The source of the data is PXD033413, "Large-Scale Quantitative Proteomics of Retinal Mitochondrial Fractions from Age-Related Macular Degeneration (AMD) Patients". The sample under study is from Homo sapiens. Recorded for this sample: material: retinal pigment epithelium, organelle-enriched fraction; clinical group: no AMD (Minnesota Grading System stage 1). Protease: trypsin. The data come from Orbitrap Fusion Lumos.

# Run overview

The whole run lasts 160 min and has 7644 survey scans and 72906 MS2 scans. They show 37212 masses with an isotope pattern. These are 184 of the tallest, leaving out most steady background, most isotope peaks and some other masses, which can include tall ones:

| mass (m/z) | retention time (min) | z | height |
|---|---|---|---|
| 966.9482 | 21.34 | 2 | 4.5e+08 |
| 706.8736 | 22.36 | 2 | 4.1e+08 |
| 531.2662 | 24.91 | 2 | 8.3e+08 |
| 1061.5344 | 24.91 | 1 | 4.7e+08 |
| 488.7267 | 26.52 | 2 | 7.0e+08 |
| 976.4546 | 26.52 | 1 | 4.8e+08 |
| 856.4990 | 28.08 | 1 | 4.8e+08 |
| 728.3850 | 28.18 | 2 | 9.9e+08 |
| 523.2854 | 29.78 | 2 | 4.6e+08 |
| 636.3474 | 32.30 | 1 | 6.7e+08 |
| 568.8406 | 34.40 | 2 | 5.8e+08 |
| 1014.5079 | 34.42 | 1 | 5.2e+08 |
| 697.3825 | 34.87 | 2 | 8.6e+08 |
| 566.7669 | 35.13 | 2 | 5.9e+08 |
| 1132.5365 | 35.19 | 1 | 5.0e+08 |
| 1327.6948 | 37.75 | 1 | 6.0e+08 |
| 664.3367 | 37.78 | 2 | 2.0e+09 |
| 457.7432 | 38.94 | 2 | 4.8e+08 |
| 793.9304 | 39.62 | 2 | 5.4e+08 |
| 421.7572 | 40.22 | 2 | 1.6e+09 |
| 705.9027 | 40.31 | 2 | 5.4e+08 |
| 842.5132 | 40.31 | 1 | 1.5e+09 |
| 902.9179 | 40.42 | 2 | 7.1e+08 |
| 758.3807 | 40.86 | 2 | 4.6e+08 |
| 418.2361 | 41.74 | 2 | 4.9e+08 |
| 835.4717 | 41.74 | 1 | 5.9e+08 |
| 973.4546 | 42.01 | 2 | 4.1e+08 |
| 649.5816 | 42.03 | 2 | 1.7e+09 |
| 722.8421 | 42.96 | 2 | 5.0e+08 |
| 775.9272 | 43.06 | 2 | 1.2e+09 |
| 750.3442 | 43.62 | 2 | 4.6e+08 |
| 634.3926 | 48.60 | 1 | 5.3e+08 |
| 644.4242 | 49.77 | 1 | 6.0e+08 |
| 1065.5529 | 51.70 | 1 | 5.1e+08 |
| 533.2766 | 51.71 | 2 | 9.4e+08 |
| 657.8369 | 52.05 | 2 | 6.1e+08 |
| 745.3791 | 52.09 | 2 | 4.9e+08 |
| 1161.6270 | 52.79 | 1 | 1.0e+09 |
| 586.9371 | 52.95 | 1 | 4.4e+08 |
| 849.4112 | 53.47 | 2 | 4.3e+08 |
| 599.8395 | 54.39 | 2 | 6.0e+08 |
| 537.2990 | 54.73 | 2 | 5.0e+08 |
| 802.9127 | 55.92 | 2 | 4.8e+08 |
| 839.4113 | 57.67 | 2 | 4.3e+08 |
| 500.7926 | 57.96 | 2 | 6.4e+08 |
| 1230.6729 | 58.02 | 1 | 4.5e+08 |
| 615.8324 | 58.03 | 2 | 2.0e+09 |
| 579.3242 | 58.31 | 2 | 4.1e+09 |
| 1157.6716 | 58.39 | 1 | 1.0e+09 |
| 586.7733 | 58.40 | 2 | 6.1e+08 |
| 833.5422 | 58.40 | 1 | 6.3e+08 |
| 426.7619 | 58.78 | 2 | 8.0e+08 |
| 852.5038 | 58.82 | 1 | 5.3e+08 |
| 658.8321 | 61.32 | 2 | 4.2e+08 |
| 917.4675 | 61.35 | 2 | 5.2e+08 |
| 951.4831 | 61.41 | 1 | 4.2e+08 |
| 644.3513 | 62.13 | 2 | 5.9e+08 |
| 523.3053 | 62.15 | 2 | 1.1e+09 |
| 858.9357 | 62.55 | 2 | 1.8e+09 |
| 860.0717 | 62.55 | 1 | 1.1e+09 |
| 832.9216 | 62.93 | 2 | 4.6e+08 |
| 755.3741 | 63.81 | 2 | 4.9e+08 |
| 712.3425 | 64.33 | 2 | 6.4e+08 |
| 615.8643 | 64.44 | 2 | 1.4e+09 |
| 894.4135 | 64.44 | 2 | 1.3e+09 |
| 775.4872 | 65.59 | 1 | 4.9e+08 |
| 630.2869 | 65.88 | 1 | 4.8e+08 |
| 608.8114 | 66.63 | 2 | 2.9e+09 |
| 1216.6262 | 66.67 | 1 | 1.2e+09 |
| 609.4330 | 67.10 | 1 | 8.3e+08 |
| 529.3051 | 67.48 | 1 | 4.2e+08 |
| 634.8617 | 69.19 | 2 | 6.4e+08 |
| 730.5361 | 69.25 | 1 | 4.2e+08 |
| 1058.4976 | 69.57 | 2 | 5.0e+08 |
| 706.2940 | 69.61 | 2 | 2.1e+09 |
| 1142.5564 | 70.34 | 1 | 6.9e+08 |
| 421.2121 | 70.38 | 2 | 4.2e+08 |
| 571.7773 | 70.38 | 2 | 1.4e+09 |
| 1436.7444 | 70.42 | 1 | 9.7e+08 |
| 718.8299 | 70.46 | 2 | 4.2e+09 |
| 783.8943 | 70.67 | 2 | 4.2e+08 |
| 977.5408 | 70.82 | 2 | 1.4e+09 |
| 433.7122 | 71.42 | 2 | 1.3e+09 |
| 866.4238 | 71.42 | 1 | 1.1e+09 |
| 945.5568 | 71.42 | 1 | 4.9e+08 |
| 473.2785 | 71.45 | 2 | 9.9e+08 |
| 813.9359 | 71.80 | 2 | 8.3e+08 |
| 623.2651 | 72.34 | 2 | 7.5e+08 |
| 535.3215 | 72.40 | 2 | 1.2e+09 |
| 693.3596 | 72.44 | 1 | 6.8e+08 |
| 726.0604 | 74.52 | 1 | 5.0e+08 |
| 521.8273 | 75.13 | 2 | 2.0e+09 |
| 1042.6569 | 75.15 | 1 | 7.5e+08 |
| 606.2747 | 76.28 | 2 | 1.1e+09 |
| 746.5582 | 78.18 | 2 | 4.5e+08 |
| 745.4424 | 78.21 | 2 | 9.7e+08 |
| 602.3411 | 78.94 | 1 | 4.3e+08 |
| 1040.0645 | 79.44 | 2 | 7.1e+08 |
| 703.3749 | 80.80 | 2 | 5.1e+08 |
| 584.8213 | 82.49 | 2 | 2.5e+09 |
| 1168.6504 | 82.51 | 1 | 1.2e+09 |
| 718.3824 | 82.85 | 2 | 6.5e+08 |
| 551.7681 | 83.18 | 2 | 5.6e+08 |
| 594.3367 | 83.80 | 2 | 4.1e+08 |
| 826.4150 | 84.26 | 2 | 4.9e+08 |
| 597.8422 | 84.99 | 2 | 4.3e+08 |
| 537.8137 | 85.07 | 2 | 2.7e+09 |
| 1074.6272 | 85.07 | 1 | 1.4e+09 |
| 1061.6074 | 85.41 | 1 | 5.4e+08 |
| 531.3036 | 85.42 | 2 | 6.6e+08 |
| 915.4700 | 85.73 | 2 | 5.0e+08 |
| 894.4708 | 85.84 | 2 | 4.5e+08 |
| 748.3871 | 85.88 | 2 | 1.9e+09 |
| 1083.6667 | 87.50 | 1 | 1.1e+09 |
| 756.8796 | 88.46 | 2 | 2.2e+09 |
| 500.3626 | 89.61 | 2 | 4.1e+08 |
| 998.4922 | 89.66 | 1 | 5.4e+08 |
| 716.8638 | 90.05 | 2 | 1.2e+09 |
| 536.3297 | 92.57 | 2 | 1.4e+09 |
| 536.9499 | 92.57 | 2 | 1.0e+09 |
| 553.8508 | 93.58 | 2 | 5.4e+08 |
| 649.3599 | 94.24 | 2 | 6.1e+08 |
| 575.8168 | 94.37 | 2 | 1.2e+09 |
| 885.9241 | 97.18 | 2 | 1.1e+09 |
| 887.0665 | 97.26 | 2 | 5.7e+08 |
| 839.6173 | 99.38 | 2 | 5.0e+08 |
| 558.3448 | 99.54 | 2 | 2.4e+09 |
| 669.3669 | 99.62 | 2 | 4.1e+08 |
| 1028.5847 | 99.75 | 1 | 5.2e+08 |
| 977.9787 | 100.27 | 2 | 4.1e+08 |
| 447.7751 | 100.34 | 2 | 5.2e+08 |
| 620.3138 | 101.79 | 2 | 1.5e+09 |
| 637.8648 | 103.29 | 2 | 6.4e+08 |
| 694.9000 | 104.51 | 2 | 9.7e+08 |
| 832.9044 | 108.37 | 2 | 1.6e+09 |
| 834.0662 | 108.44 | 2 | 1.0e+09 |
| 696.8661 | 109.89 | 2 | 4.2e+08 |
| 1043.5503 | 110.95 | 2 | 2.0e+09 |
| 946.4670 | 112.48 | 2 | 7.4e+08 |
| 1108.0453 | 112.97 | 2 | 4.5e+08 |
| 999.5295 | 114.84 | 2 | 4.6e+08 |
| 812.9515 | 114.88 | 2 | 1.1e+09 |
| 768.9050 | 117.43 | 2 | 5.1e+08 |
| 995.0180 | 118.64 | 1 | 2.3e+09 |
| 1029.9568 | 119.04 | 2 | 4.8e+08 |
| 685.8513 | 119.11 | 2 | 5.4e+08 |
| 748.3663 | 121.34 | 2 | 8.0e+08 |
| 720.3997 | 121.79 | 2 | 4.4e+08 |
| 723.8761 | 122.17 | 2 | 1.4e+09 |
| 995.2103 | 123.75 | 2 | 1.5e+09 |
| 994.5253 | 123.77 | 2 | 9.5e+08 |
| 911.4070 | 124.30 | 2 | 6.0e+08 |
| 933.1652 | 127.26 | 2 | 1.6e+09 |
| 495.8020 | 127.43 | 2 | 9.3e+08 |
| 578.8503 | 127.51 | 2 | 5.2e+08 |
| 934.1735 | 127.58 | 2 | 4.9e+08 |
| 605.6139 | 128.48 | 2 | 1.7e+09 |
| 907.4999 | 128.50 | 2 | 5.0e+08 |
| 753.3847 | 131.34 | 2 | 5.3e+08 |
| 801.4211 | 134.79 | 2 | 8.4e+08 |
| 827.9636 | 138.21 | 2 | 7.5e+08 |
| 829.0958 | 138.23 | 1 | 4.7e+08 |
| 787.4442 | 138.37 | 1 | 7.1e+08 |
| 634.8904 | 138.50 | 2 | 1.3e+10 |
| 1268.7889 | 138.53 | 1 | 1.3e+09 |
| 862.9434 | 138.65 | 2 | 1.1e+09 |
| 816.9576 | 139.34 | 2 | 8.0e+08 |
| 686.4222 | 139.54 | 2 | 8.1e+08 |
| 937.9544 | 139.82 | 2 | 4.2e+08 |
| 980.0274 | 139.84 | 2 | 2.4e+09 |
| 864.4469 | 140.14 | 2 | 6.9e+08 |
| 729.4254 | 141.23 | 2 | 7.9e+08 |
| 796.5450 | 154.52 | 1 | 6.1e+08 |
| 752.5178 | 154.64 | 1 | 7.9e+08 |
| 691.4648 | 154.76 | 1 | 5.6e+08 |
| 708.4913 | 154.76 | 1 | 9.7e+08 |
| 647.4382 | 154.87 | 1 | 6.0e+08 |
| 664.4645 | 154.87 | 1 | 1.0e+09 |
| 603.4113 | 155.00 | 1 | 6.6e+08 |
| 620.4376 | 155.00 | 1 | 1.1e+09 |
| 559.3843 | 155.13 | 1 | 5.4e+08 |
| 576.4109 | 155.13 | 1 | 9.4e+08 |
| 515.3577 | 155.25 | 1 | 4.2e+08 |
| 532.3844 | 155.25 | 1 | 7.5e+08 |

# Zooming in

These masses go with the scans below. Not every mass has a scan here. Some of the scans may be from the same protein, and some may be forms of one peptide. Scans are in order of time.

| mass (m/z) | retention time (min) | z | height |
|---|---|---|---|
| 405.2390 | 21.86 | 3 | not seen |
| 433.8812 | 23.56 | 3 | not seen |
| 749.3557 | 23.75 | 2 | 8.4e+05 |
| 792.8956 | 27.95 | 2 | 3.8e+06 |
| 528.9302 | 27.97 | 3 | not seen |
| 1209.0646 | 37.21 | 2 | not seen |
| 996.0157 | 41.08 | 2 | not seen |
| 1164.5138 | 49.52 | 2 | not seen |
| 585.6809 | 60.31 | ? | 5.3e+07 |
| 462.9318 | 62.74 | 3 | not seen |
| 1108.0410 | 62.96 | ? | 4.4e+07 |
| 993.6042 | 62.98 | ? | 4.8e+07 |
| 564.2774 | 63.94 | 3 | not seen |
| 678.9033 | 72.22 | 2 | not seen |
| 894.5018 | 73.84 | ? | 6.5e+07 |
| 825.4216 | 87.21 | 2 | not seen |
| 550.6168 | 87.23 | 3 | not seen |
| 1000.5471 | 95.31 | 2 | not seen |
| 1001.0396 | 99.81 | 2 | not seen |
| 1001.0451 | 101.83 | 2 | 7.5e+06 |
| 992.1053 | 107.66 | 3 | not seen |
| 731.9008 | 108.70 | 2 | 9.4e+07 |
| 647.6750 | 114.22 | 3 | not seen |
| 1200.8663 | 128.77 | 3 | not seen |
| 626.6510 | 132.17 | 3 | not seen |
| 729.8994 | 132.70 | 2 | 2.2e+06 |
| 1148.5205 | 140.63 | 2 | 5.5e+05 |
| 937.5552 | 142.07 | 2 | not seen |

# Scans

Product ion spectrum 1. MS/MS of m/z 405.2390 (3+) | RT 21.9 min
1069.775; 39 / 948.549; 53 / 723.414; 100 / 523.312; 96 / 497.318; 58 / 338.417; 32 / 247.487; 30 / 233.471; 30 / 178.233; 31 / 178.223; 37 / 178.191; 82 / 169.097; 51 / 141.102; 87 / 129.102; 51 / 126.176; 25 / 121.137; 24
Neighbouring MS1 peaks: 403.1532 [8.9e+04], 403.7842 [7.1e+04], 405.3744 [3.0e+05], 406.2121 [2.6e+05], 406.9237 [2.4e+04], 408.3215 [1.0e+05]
ID: PAPPKPEPRPK - good
Ions assigned: y1-H2O at 129.102; a2 at 141.102; b2 at 169.097; y4 at 497.318; y9^2+ at 523.312; y6 at 723.414

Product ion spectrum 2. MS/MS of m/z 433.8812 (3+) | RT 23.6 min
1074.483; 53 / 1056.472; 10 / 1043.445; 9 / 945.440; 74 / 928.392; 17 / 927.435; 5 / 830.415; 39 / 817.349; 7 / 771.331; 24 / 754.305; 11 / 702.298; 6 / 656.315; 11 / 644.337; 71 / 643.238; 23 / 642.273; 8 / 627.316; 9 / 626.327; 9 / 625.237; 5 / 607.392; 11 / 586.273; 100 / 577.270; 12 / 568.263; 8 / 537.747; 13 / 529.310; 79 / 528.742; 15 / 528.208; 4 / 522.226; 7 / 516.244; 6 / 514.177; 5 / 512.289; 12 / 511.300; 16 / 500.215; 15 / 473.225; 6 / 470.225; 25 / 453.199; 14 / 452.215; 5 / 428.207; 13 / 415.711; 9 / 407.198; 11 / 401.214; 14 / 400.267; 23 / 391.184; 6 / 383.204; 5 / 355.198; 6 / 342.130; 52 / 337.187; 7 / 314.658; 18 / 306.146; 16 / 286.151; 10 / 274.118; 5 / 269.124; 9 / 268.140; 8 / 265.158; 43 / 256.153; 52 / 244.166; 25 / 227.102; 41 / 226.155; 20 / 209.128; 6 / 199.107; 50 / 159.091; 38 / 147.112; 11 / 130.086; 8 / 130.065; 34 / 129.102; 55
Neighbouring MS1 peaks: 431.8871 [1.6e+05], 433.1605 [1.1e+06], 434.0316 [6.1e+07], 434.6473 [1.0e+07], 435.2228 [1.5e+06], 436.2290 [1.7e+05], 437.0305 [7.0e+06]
ID: KPEDWDERPK - firm
Ions assigned: y1-H2O at 129.102; y1-NH3 at 130.086; y1 at 147.112; imm W at 159.091; b2-NH3 at 209.128; b2 at 226.155; b4-NH3^2+ at 227.102; y2 at 244.166; y4-H2O^2+ at 256.153; y4^2+ at 265.158; internal ER-H2O at 268.140; internal ER at 286.151; b3-H2O at 337.187; internal PED at 342.130; b3 at 355.198; internal ERP at 383.204; y9^3+ at 391.184; y3 at 400.267; y6-NH3^2+ at 407.198; y6^2+ at 415.711; parent-NH3^3+ at 428.207; b4-H2O at 452.215; b4-NH3 at 453.199; b4 at 470.225; y7^2+ at 473.225; y4-H2O at 511.300; internal PEDW at 528.208; b8^2+ at 528.742; y4 at 529.310; y8^2+ at 537.747; b9-H2O^2+ at 568.263; b9^2+ at 577.270; y9^2+ at 586.273; y5-H2O at 626.327; y5-NH3 at 627.316; internal PEDWD at 643.238; y5 at 644.337; b6-NH3 at 754.305; b6 at 771.331; y6 at 830.415; y7-H2O at 927.435; y7 at 945.440; b8 at 1056.472; y8 at 1074.483

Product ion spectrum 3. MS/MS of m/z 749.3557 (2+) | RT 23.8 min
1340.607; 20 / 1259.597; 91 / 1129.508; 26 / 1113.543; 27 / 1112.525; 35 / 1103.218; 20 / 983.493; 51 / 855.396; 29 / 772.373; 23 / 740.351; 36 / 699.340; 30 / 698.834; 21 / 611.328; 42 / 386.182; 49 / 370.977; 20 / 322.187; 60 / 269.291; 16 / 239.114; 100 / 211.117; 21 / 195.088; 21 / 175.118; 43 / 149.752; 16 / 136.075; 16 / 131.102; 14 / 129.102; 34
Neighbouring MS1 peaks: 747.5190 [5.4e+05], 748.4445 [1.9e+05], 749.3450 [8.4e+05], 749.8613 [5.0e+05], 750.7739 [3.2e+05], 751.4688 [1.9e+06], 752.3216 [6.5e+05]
ID: THFEKEDLEGHR - firm
Ions assigned: y1 at 175.118; internal GH at 195.088; a2 at 211.117; b2 at 239.114; b3 at 386.182; y5 at 611.328; y11^2+ at 698.834; y11^2+ 13C at 699.340; parent-H2O^2+ at 740.351; b6 at 772.373; y7 at 855.396; y8 at 983.493; y9 at 1112.525; b9 at 1129.508; y10 at 1259.597

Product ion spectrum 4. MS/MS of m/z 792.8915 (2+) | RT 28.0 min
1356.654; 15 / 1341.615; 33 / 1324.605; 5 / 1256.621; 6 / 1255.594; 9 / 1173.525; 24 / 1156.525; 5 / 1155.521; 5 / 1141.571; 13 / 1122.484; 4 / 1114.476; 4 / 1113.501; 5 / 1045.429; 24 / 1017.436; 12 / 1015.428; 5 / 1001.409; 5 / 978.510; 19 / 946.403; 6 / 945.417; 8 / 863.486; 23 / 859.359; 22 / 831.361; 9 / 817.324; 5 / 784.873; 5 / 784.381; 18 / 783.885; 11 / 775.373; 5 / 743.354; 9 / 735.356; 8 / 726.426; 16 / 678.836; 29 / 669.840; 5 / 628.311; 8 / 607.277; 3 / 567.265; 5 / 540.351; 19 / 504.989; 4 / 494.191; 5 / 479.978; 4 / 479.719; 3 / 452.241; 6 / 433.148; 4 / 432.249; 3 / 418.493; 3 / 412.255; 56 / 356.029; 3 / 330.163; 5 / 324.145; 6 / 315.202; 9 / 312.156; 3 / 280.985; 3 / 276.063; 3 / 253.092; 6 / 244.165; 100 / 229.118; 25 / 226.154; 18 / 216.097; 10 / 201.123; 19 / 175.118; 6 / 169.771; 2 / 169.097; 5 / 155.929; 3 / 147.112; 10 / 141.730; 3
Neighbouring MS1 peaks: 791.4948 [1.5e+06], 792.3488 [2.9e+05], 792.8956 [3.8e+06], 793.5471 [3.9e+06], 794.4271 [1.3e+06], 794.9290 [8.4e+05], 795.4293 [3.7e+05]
ID: VETNYDHWKPAPK - firm
Ions assigned: y1 at 147.112; internal PA at 169.097; a2 at 201.123; internal TN at 216.097; y2-H2O at 226.154; b2 at 229.118; y2 at 244.165; internal DH at 253.092; b3-H2O at 312.156; y3 at 315.202; internal HW at 324.145; b3 at 330.163; y4 at 412.255; y7^2+ at 432.249; internal HWK at 452.241; y5 at 540.351; internal DHWK at 567.265; b5 at 607.277; y10^2+ at 628.311; y11-H2O^2+ at 669.840; y11^2+ at 678.836; y6 at 726.426; y12^2+ at 743.354; parent-H2O^2+ at 783.885; parent-NH3^2+ at 784.381; a7 at 831.361; b7 at 859.359; y7 at 863.486; y8 at 978.510; a8 at 1017.436; b8 at 1045.429; y9 at 1141.571; b9-H2O at 1155.521; b9-H2O 13C at 1156.525; b9 at 1173.525; b11-NH3 at 1324.605; b11 at 1341.615; y11 at 1356.654

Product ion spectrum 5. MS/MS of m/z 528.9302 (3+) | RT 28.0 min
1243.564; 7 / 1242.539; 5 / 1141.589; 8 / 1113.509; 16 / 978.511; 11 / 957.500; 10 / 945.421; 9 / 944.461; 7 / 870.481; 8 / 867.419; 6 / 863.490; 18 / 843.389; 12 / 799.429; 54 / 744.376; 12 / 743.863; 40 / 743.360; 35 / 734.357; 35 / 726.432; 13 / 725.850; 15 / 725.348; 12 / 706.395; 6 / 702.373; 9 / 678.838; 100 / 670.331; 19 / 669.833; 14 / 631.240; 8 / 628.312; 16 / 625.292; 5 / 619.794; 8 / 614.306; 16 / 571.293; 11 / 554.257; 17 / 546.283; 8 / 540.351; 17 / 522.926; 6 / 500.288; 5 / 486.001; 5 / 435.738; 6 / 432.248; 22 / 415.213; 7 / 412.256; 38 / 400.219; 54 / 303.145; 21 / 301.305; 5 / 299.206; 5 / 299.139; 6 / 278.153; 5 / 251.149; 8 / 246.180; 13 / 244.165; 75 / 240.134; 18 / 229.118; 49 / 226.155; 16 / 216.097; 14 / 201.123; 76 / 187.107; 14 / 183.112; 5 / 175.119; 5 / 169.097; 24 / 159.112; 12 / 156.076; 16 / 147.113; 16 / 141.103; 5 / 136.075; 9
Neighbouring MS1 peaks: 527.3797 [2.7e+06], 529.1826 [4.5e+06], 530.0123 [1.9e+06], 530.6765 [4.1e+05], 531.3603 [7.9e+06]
Same neutral mass as scan 4, at another charge and at about the same time. The peaks in common include scan 4's y6, y7, y7^2+, y8, y9, y10^2+, y11^2+ and y12^2+.
ID: VETNYDHWKPAPK - firm
Ions assigned: imm Y at 136.075; internal PA-CO at 141.103; y1 at 147.113; internal PA at 169.097; a2 at 201.123; internal TN at 216.097; y2-H2O at 226.155; b2 at 229.118; y2 at 244.165; y4 at 412.256; y7^2+ at 432.248; parent-H2O^3+ at 522.926; y5 at 540.351; y9^2+ at 571.293; y10-NH3^2+ at 619.794; y10^2+ at 628.312; y11-H2O^2+ at 669.833; y11-NH3^2+ at 670.331; y11^2+ at 678.838; y6 at 726.432; y12-H2O^2+ at 734.357; y12^2+ at 743.360; y12^2+ 13C at 743.863; y7 at 863.490; y8 at 978.511; y9 at 1141.589

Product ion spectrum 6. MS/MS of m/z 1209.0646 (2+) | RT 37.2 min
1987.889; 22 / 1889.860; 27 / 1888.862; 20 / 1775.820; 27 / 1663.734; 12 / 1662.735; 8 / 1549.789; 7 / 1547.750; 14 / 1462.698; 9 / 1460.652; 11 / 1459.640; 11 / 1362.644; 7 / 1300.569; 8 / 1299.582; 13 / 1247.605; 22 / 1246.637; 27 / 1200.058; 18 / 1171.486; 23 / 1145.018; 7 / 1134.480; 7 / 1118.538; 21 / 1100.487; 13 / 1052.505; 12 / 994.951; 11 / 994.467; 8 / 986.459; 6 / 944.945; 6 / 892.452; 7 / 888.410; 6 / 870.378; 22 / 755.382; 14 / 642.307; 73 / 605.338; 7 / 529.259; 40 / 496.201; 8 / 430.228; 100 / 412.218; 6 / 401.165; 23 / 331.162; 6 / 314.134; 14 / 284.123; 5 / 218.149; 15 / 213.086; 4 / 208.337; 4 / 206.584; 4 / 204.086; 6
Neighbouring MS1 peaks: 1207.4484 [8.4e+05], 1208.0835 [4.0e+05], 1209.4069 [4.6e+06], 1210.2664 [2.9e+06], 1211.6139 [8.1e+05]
ID: PTDSKPEDWDKPEHIPDPDAK - firm
Ions assigned: internal PD at 213.086; y2 at 218.149; internal PDA at 284.123; b3 at 314.134; internal DSK at 331.162; b4 at 401.165; y4-H2O at 412.218; y4 at 430.228; internal PDPDA at 496.201; b5 at 529.259; y6 at 642.307; y7 at 755.382; b8 at 870.378; b15^2+ at 888.410; y8 at 892.452; y16^2+ at 944.945; y18^2+ at 1052.505; b19^2+ at 1100.487; y10 at 1118.538; b10 at 1171.486; parent-H2O^2+ at 1200.058; y11 at 1246.637; b11 at 1299.582; y13 at 1547.750; b14 at 1662.735; b14 13C at 1663.734; b15 at 1775.820; y16 at 1888.862; y16 13C at 1889.860; b17 at 1987.889

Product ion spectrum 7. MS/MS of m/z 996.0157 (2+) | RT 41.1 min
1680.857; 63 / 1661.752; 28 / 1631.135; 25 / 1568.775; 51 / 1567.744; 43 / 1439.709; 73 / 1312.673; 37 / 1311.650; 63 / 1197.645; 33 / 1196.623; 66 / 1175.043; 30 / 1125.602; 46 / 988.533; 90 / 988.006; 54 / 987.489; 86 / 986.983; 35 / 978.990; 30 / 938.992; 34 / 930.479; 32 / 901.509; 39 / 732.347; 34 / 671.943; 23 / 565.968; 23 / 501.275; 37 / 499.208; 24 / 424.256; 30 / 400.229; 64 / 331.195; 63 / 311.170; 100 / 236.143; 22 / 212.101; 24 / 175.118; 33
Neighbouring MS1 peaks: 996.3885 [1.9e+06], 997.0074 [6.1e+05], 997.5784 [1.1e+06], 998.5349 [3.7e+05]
ID: NPVLQQDAHSSVTITPQR - firm
Ions assigned: y1 at 175.118; b2 at 212.101; b3 at 311.170; y3 at 400.229; b4 at 424.256; y4 at 501.275; y8 at 901.509; y17-NH3^2+ at 930.479; y17^2+ at 938.992; parent-NH3^2+ at 987.489; y9 at 988.533; y10 at 1125.602; y11 at 1196.623; y12 at 1311.650; y13 at 1439.709; y14 at 1567.744; y15 at 1680.857

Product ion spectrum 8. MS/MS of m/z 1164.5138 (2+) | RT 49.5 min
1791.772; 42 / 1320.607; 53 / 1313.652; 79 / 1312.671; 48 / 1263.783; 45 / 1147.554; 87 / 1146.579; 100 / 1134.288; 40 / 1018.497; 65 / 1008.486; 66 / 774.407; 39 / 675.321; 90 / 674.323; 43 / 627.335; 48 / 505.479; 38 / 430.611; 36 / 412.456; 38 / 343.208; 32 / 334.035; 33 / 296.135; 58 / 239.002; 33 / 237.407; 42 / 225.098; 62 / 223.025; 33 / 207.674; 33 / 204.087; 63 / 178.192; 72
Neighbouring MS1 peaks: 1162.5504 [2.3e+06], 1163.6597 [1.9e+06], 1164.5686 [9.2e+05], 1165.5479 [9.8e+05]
ID: SHAPWEENGPQSGLYNSPSDR - tentative
Ions assigned: b2 at 225.098; b3 at 296.135; y9 at 1008.486; y12 at 1320.607

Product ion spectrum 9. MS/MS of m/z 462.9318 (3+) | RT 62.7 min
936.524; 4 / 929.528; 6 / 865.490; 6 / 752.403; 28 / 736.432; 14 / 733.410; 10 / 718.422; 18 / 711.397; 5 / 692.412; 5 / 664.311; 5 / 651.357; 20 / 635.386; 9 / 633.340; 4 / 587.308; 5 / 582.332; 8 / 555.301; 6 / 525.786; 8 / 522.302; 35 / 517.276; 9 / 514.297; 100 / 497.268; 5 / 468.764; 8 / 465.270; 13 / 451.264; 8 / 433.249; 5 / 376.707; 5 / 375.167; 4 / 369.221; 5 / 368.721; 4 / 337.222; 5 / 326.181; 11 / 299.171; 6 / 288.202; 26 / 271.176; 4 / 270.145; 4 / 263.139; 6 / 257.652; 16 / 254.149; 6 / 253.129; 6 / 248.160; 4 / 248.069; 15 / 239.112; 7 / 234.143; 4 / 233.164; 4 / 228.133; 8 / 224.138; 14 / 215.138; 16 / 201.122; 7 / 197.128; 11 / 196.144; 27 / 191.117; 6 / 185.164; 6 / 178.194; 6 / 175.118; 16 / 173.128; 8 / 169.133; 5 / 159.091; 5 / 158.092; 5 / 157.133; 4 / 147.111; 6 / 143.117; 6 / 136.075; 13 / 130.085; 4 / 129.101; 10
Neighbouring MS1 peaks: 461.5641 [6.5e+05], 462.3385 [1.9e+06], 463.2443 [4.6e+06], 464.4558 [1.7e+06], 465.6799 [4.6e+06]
ID: LHSLALHFRHR - good
Ions assigned: y1-NH3 at 158.092; y1 at 175.118; y5^2+ at 376.707; y6^2+ at 433.249; b4 at 451.264; y7^2+ at 468.764; b5 at 522.302; b6 at 635.386; y5 at 752.403; y6 at 865.490; y7 at 936.524

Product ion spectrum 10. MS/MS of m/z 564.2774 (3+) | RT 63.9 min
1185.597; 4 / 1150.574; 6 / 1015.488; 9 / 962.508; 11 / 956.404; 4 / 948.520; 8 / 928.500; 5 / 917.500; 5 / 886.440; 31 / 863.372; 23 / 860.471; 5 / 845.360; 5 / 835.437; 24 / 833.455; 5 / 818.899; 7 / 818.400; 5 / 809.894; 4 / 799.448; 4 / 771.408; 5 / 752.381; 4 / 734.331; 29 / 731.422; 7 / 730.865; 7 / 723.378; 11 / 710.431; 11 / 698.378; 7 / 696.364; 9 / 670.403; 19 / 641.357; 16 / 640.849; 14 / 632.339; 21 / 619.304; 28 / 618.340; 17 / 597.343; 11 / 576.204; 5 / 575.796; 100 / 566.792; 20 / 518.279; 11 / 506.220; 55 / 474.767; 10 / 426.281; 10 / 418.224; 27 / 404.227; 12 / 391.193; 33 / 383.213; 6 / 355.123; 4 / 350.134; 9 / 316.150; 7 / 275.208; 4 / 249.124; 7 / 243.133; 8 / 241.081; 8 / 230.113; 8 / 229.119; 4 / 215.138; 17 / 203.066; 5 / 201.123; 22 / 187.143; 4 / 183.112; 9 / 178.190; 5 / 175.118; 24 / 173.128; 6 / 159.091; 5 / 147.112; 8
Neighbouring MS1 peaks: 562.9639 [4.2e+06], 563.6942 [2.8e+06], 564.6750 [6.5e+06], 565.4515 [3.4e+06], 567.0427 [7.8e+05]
ID: TQFEDC(+57.02)TVLTIAHR - good
Ions assigned: y1 at 175.118; b2 at 230.113; y3 at 383.213; b4 at 506.220; y5 at 597.343; y6 at 710.431; y10 at 1185.597

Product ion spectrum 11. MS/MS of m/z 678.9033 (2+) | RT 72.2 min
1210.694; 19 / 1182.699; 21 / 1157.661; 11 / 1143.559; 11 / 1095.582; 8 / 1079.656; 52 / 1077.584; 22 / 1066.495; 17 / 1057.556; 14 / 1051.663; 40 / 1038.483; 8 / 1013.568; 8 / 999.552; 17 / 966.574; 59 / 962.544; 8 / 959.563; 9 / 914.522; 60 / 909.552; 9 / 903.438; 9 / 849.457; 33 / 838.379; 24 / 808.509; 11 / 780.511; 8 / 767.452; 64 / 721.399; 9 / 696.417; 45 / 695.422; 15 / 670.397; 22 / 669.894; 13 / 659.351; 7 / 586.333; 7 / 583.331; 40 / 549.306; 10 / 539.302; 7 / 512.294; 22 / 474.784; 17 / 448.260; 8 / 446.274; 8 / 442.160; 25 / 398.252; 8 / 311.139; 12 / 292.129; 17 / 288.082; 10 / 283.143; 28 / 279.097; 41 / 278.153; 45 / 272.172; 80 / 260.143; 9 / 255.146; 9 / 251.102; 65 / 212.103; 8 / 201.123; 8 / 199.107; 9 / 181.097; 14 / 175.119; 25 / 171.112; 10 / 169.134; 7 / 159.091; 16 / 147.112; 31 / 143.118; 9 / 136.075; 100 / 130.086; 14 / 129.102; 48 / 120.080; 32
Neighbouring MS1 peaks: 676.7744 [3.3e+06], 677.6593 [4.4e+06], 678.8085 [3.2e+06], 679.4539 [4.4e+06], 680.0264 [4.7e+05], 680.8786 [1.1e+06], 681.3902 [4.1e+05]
ID: QLRPSLITGIMK - firm
Ions assigned: y1-H2O at 129.102; y1-NH3 at 130.086; y1 at 147.112; y2-H2O at 260.143; y2 at 278.153; b3 at 398.252; b8-H2O^2+ at 446.274; y4 at 448.260; b9-H2O^2+ at 474.784; y5 at 549.306; parent-H2O^2+ at 669.894; parent-NH3^2+ at 670.397; b6 at 695.422; a7 at 780.511; b7 at 808.509; b8 at 909.552; y9 at 959.563; b9 at 966.574; a10 at 1051.663; b10 at 1079.656; a11 at 1182.699; b11 at 1210.694

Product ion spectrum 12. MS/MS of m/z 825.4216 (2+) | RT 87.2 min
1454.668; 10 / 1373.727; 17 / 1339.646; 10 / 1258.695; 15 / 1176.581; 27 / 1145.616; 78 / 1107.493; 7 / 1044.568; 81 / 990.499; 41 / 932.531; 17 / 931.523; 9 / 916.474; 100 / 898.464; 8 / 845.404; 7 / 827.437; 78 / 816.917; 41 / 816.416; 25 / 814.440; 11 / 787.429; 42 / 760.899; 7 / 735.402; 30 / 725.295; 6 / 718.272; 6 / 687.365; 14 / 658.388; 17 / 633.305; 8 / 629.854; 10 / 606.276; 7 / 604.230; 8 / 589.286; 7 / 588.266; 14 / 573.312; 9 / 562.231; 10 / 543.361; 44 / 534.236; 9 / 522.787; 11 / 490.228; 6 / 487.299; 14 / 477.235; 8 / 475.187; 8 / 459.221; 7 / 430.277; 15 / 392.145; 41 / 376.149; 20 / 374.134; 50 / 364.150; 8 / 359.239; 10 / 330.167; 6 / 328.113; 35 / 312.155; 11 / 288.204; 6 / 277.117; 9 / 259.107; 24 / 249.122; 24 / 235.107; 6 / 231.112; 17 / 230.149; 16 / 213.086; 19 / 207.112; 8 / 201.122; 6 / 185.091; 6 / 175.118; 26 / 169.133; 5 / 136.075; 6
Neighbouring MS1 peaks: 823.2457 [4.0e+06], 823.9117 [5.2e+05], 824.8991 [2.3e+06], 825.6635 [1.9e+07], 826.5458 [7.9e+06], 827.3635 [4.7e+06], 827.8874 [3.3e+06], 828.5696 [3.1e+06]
ID: EFDLTKEEDLAALR - firm
Ions assigned: y1 at 175.118; internal TK at 230.149; a2 at 249.122; b2-H2O at 259.107; b2 at 277.117; y2 at 288.204; internal DLT-H2O at 312.155; internal DLT at 330.167; y3 at 359.239; a3 at 364.150; b3-H2O at 374.134; b3 at 392.145; y4 at 430.277; internal FDLT at 477.235; y9^2+ at 522.787; y5 at 543.361; y10^2+ at 573.312; b5-H2O at 588.266; b5 at 606.276; y11^2+ at 629.854; y6 at 658.388; y12^2+ at 687.365; y13^2+ at 760.899; y7 at 787.429; parent-H2O^2+ at 816.416; parent-H2O^2+ 13C at 816.917; b7-H2O at 845.404; y8-H2O at 898.464; y8 at 916.474; y9 at 1044.568; b9 at 1107.493; y10 at 1145.616; y11 at 1258.695; y12 at 1373.727

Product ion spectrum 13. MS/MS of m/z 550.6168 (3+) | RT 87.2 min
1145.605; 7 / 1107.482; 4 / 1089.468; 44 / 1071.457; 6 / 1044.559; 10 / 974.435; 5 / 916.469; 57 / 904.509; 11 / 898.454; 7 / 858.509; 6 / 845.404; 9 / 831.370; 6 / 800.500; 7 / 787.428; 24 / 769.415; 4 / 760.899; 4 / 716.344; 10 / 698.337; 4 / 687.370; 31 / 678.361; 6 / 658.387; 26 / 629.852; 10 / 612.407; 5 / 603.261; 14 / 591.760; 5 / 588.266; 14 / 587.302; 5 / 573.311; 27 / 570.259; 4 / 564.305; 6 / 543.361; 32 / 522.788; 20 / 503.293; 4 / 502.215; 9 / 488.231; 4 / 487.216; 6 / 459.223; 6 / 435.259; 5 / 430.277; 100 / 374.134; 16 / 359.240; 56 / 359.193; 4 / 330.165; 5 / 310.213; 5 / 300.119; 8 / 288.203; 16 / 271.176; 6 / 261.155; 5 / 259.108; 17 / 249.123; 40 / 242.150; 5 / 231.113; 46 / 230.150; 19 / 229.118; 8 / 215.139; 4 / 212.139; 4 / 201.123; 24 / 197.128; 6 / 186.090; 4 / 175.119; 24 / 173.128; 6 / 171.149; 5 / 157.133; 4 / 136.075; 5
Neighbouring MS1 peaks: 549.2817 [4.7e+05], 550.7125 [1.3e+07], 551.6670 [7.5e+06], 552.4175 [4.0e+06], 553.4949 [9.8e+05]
Same neutral mass as scan 12, at another charge and at about the same time. Shared peaks include scan 12's y8, y9, y9^2+, y10, y10^2+, y11^2+, y12^2+ and y13^2+.
ID: EFDLTKEEDLAALR - firm
Ions assigned: y1 at 175.119; internal LT-H2O at 197.128; internal DL-CO at 201.123; internal TK-H2O at 212.139; internal LT at 215.139; internal DL at 229.118; internal TK at 230.150; a2 at 249.123; b2-H2O at 259.108; y2-NH3 at 271.176; y2 at 288.203; internal DLT at 330.165; internal TKE at 359.193; y3 at 359.240; b3-H2O at 374.134; y4 at 430.277; b4-H2O at 487.216; internal TKEE at 488.231; internal KEED at 502.215; y9^2+ at 522.788; y5 at 543.361; y10-H2O^2+ at 564.305; y10^2+ at 573.311; b5-H2O at 588.266; y11^2+ at 629.852; y6 at 658.387; y12-H2O^2+ at 678.361; y12^2+ at 687.370; y13^2+ at 760.899; y7-H2O at 769.415; y7 at 787.428; b7-H2O at 845.404; y8-H2O at 898.454; y8 at 916.469; y9 at 1044.559; b9-H2O at 1089.468; b9 at 1107.482; y10 at 1145.605

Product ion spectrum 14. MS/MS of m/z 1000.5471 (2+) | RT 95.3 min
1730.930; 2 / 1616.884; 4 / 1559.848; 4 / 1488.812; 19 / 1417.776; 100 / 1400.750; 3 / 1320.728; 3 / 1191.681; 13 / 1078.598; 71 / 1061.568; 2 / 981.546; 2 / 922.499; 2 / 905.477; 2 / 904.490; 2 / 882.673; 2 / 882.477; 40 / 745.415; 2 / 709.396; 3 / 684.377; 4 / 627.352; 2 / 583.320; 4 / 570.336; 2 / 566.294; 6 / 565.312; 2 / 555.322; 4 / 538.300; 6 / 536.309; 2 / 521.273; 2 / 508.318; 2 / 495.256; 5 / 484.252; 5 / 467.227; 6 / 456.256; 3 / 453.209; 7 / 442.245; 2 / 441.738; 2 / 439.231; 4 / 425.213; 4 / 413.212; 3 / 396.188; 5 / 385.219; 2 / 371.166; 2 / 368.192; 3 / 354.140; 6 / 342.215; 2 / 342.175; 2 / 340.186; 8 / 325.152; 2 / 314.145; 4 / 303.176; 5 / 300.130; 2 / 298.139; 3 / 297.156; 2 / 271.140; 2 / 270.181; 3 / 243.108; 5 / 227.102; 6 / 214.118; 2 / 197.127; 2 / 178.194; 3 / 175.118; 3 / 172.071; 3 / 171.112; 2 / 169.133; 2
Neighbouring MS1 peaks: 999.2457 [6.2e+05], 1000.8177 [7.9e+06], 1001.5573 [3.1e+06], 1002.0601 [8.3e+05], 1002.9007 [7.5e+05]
ID: GIVNGAAPELPVPTGGPAVGAR - firm
Ions assigned: internal PV-CO at 169.133; b2 at 171.112; internal NG at 172.071; y1 at 175.118; internal PV at 197.127; internal VN at 214.118; internal PE at 227.102; internal NGA at 243.108; b3 at 270.181; internal VNG at 271.140; internal GAAP at 297.156; internal APE at 298.139; y3 at 303.176; internal NGAA at 314.145; internal PEL at 340.186; internal VNGA at 342.175; y4-NH3 at 385.219; y5-NH3 at 456.256; b6-NH3 at 495.256; internal PELPV at 536.309; a7 at 555.322; b7-H2O at 565.312; b7-NH3 at 566.294; y6 at 570.336; b7 at 583.320; y7 at 627.352; y8 at 684.377; y15^2+ at 709.396; y10 at 882.477; b10-H2O at 904.490; b10-NH3 at 905.477; b10 at 922.499; y11 at 981.546; y12-NH3 at 1061.568; y12 at 1078.598; y13 at 1191.681; y14 at 1320.728; y15-NH3 at 1400.750; y15 at 1417.776; y16 at 1488.812; y17 at 1559.848; y18 at 1616.884; y19 at 1730.930

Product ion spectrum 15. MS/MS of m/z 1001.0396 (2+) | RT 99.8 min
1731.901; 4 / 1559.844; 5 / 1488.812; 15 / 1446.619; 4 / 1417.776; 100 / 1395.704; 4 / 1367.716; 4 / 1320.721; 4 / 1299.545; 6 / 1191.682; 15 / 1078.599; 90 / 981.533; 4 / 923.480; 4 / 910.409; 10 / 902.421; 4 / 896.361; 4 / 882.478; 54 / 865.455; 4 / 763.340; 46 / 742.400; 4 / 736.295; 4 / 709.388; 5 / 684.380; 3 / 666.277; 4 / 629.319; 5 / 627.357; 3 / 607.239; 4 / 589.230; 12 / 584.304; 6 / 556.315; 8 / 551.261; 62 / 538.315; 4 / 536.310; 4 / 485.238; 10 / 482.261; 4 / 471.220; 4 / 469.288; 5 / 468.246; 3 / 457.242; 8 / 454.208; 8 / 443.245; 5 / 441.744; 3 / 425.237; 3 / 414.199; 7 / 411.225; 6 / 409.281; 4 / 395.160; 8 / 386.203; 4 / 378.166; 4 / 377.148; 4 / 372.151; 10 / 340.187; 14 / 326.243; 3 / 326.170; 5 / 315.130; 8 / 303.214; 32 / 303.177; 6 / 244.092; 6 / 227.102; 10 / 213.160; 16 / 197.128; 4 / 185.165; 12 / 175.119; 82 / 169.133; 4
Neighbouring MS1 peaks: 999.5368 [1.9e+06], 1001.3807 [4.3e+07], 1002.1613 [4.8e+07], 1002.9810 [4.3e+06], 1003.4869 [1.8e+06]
Relative to scan 14, the neutral mass is about 0.98 Da heavier. Shared peaks include that scan's y10, y12, y13, y14, y15, y15^2+, y16 and y17. Shifted by that mass: scan 14's b7 to 584.304, b10 to 923.480, y19 to 1731.901.
ID: GIVN(+0.98)GAAPELPVPTGGPAVGAR - firm
Ions assigned: internal PV-CO at 169.133; y1 at 175.119; internal IV-CO at 185.165; internal PV at 197.128; internal IV at 213.160; internal PE at 227.102; internal N(+0.98)GA at 244.092; y3 at 303.177; internal N(+0.98)GAA at 315.130; internal PEL at 340.187; internal APEL at 411.225; internal PELPV at 536.310; b7 at 584.304; y7 at 627.357; y8 at 684.380; y15^2+ at 709.388; y10-NH3 at 865.455; y10 at 882.478; b10 at 923.480; y12 at 1078.599; y13 at 1191.682; y14 at 1320.721; y15 at 1417.776; y16 at 1488.812; y17 at 1559.844; y19 at 1731.901

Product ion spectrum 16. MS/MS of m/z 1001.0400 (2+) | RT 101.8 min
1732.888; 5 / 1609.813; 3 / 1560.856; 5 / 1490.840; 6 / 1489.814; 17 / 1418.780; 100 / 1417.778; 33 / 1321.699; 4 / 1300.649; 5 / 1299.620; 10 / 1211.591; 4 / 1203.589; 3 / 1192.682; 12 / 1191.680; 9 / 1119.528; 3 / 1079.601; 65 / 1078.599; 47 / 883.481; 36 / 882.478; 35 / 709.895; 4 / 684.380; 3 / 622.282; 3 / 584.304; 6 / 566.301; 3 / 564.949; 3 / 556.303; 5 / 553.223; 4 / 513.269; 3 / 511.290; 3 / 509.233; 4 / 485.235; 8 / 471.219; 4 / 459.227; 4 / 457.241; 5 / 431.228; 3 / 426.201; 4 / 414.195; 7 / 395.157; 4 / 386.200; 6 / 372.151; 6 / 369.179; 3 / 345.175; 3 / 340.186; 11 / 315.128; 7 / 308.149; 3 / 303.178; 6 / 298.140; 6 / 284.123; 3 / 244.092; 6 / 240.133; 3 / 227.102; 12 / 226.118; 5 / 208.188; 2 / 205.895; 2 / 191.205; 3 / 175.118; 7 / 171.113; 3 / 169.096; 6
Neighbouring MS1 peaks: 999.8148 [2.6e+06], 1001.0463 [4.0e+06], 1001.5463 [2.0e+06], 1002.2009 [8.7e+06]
ID: no reliable match

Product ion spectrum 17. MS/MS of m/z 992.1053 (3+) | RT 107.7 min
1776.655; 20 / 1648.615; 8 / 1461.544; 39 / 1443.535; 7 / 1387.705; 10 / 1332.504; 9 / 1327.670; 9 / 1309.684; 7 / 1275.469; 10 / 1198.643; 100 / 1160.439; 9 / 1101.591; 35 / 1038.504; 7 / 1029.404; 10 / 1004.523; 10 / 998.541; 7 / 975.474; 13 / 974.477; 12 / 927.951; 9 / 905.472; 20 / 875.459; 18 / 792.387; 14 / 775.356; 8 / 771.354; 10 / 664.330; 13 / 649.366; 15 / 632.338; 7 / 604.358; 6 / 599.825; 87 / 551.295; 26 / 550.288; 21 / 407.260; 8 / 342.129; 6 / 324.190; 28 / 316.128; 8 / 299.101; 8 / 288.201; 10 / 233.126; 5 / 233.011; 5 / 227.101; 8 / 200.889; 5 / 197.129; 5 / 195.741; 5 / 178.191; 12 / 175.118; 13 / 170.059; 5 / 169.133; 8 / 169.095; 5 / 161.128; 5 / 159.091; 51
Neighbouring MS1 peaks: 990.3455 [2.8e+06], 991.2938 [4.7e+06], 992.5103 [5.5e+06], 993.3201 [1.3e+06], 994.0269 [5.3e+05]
ID: unassigned

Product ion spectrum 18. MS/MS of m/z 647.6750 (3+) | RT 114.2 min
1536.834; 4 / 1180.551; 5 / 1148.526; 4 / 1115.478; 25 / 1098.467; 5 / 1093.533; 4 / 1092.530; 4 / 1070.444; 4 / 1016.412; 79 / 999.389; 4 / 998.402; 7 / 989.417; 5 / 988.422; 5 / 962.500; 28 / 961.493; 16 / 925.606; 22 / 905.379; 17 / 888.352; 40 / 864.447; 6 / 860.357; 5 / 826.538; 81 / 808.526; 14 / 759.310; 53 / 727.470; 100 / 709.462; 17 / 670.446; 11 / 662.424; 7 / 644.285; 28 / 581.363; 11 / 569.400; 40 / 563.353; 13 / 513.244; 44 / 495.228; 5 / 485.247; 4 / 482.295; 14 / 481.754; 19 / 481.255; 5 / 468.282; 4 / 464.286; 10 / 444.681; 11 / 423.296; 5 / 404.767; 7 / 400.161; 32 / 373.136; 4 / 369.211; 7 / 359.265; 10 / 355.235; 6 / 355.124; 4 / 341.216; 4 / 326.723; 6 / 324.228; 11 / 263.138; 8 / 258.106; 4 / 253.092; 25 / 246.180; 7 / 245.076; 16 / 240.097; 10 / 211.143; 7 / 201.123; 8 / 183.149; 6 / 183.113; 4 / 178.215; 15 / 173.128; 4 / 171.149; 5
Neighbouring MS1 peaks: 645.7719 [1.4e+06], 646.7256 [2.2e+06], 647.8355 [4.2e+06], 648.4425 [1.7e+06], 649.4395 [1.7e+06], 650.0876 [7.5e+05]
ID: DHFLMDEQVVGTPLLVK - firm
Ions assigned: internal PL-CO at 183.149; internal PL at 211.143; internal EQ-H2O at 240.097; internal DE at 245.076; y2 at 246.180; b2 at 253.092; internal EQ at 258.106; internal PLL at 324.228; y6-H2O^2+ at 326.723; internal DEQ-H2O at 355.124; y7-H2O^2+ at 355.235; y3 at 359.265; internal GTPL at 369.211; internal DEQ at 373.136; b3 at 400.161; y8-H2O^2+ at 404.767; internal PLLV at 423.296; b7^2+ at 444.681; a4 at 485.247; b4 at 513.244; y5 at 569.400; b5 at 644.285; y6 at 670.446; y7-H2O at 709.462; y7 at 727.470; b6 at 759.310; y8-H2O at 808.526; y8 at 826.538; a7 at 860.357; b7 at 888.352; y9 at 925.606; a8 at 988.422; a8 13C at 989.417; b8-H2O at 998.402; b8-NH3 at 999.389; b8 at 1016.412; b9 at 1115.478

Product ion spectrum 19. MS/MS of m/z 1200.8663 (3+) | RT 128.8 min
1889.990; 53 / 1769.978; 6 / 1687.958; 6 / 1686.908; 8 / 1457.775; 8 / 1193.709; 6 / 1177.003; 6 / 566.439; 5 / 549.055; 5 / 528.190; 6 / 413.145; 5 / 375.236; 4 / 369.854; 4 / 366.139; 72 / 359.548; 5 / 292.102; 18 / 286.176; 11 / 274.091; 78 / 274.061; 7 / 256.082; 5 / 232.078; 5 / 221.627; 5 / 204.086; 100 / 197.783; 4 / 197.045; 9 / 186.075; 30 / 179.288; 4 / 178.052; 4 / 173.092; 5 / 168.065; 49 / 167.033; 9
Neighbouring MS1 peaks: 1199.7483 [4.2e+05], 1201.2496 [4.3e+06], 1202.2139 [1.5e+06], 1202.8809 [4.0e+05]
ID: TALFPDLLAQGN(+1913.68)ASLR - good
Ions assigned: oxonium HexNAc-2H2O at 168.065; b2 at 173.092; oxonium HexNAc-H2O at 186.075; oxonium HexNAc at 204.086; oxonium NeuAc-H2O at 274.091; b3 at 286.176; oxonium NeuAc at 292.102; oxonium HexHexNAc at 366.139; y3 at 375.236; oxonium Hex2HexNAc at 528.190; Y0 at 1686.908; Y1 at 1889.990

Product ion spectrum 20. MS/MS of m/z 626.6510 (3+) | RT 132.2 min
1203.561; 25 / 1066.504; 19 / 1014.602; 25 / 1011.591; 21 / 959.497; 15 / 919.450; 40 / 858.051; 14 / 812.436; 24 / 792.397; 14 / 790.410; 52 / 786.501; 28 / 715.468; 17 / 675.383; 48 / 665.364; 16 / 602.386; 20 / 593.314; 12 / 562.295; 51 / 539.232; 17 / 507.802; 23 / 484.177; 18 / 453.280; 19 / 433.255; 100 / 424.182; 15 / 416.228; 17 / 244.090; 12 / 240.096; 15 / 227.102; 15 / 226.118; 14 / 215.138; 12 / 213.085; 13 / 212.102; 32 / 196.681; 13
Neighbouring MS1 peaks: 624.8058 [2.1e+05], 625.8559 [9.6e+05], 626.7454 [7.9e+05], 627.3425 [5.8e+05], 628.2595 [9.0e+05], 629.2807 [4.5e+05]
ID: KIPNPDFFEDLEPFR(+14.02) - good
Ions assigned: internal PN at 212.102; internal PD at 213.085; internal EP at 227.102; y3-NH3 at 416.228; internal PNPD at 424.182; y3 at 433.255; b4 at 453.280; y4 at 562.295; b6 at 665.364; y5 at 675.383; y6 at 790.410; b7 at 812.436; y7 at 919.450; b8 at 959.497; y8 at 1066.504; b10 at 1203.561

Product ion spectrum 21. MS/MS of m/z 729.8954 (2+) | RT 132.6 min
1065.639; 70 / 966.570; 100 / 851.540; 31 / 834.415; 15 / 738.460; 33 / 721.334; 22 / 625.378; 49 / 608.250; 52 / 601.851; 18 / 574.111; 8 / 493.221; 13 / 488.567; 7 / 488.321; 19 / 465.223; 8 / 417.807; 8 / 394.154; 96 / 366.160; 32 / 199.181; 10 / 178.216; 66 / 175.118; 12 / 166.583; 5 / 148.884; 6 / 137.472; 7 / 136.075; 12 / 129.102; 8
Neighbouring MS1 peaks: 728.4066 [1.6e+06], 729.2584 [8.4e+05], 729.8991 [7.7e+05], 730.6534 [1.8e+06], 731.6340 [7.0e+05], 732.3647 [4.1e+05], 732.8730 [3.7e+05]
ID: C(+39.99)LHVDLLHSILR - fair
Ions assigned: y1 at 175.118; a3 at 366.160; b3 at 394.154; a4 at 465.223; y4 at 488.321; b4 at 493.221; y10^2+ at 601.851; b5 at 608.250; y5 at 625.378; b6 at 721.334; y6 at 738.460; b7 at 834.415; y7 at 851.540; y8 at 966.570; y9 at 1065.639

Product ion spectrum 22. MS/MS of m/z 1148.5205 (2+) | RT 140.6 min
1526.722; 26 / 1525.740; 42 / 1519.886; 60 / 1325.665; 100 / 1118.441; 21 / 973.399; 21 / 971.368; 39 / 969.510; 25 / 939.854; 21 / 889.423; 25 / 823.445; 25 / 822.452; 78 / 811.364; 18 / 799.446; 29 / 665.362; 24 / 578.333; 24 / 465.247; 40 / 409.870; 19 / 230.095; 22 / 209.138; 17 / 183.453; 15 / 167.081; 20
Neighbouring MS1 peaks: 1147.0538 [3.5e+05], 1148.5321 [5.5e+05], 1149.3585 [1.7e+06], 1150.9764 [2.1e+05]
ID: C(+57.02)PPETDDGVPC(+57.02)VFPFIFNGK - good
Ions assigned: a2 at 230.095; y4 at 465.247; y5 at 578.333; y7 at 822.452; y8 at 969.510; b9 at 971.368; y11 at 1325.665

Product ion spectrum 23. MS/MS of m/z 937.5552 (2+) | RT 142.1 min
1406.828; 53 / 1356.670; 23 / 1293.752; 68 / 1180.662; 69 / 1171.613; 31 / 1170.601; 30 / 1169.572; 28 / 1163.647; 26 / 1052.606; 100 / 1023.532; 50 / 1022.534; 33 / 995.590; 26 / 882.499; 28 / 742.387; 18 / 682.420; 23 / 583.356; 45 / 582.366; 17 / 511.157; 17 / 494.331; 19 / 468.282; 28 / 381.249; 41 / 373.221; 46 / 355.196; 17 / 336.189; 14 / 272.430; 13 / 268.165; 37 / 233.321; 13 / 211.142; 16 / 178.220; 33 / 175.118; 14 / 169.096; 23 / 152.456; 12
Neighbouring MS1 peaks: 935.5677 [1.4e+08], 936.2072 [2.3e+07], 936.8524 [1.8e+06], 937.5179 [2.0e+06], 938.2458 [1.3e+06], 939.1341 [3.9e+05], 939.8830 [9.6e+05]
ID: LSPAVLLQGLAEVPIPTR - firm
Ions assigned: internal PA at 169.096; y1 at 175.118; internal PI at 211.142; internal PAV at 268.165; internal SPAV at 355.196; y3 at 373.221; internal PAVL at 381.249; b5 at 468.282; internal PAVLL at 494.331; y5 at 583.356; y6 at 682.420; y8 at 882.499; y9 at 995.590; y10 at 1052.606; y11-NH3 at 1163.647; y11 at 1180.662; y12 at 1293.752; y13 at 1406.828

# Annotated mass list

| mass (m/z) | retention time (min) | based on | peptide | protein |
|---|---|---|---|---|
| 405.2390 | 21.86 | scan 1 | PAPPKPEPRPK | - |
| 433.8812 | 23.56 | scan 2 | KPEDWDERPK | CANX |
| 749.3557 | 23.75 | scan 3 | THFEKEDLEGHR | SLC4A10 |
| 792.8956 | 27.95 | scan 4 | VETNYDHWKPAPK | NAAA |
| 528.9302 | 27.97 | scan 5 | VETNYDHWKPAPK | NAAA |
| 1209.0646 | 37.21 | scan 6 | PTDSKPEDWDKPEHIPDPDAK | CALR |
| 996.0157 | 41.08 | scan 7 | NPVLQQDAHSSVTITPQR | CD276 |
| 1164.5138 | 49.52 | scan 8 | SHAPWEENGPQSGLYNSPSDR (uncertain) | EPB41L4A, if the peptide is right |
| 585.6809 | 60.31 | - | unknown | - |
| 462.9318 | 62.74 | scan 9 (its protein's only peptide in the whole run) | LHSLALHFRHR | FRMD4A (rests on one peptide) |
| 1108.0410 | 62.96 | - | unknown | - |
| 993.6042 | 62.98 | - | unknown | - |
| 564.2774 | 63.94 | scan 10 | TQFEDC(+57.02)TVLTIAHR | ABCC1 |
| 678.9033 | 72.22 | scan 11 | QLRPSLITGIMK | GSTK1 |
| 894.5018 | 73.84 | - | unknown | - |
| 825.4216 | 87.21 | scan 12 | EFDLTKEEDLAALR | OPA1 |
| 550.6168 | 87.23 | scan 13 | EFDLTKEEDLAALR | OPA1 |
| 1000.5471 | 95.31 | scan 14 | GIVNGAAPELPVPTGGPAVGAR | ATP6V1B2 |
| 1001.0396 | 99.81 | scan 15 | GIVN(+0.98)GAAPELPVPTGGPAVGAR | ATP6V1B2 |
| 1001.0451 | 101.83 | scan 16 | unknown | - |
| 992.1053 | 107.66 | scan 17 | unknown | - |
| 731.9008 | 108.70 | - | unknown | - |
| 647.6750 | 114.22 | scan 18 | DHFLMDEQVVGTPLLVK | SEMA4A |
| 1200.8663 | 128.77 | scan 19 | TALFPDLLAQGN(+1913.68)ASLR | CD276 |
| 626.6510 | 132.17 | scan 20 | KIPNPDFFEDLEPFR(+14.02) | CANX |
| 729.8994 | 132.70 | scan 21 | C(+39.99)LHVDLLHSILR (uncertain) | ABCC1, if the peptide is right |
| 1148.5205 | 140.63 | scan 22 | C(+57.02)PPETDDGVPC(+57.02)VFPFIFNGK | IGF2R |
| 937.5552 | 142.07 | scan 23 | LSPAVLLQGLAEVPIPTR | SLC4A10 |

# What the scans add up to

- Scans 2 and 20: 2 peptides of Calnexin (CANX, P27824). These scans cover residues 283-292 and 401-415 of its 592 residues.
- Scans 3 and 23: 2 peptides of Sodium-driven chloride bicarbonate exchanger (SLC4A10, Q6U841). These scans cover residues 35-46 and 352-369 of its 1118 residues.
- Scans 7 and 19: 2 peptides of CD276 antigen (CD276, Q5ZPR3). These scans cover residues 93-108 and 224-241 of its 534 residues.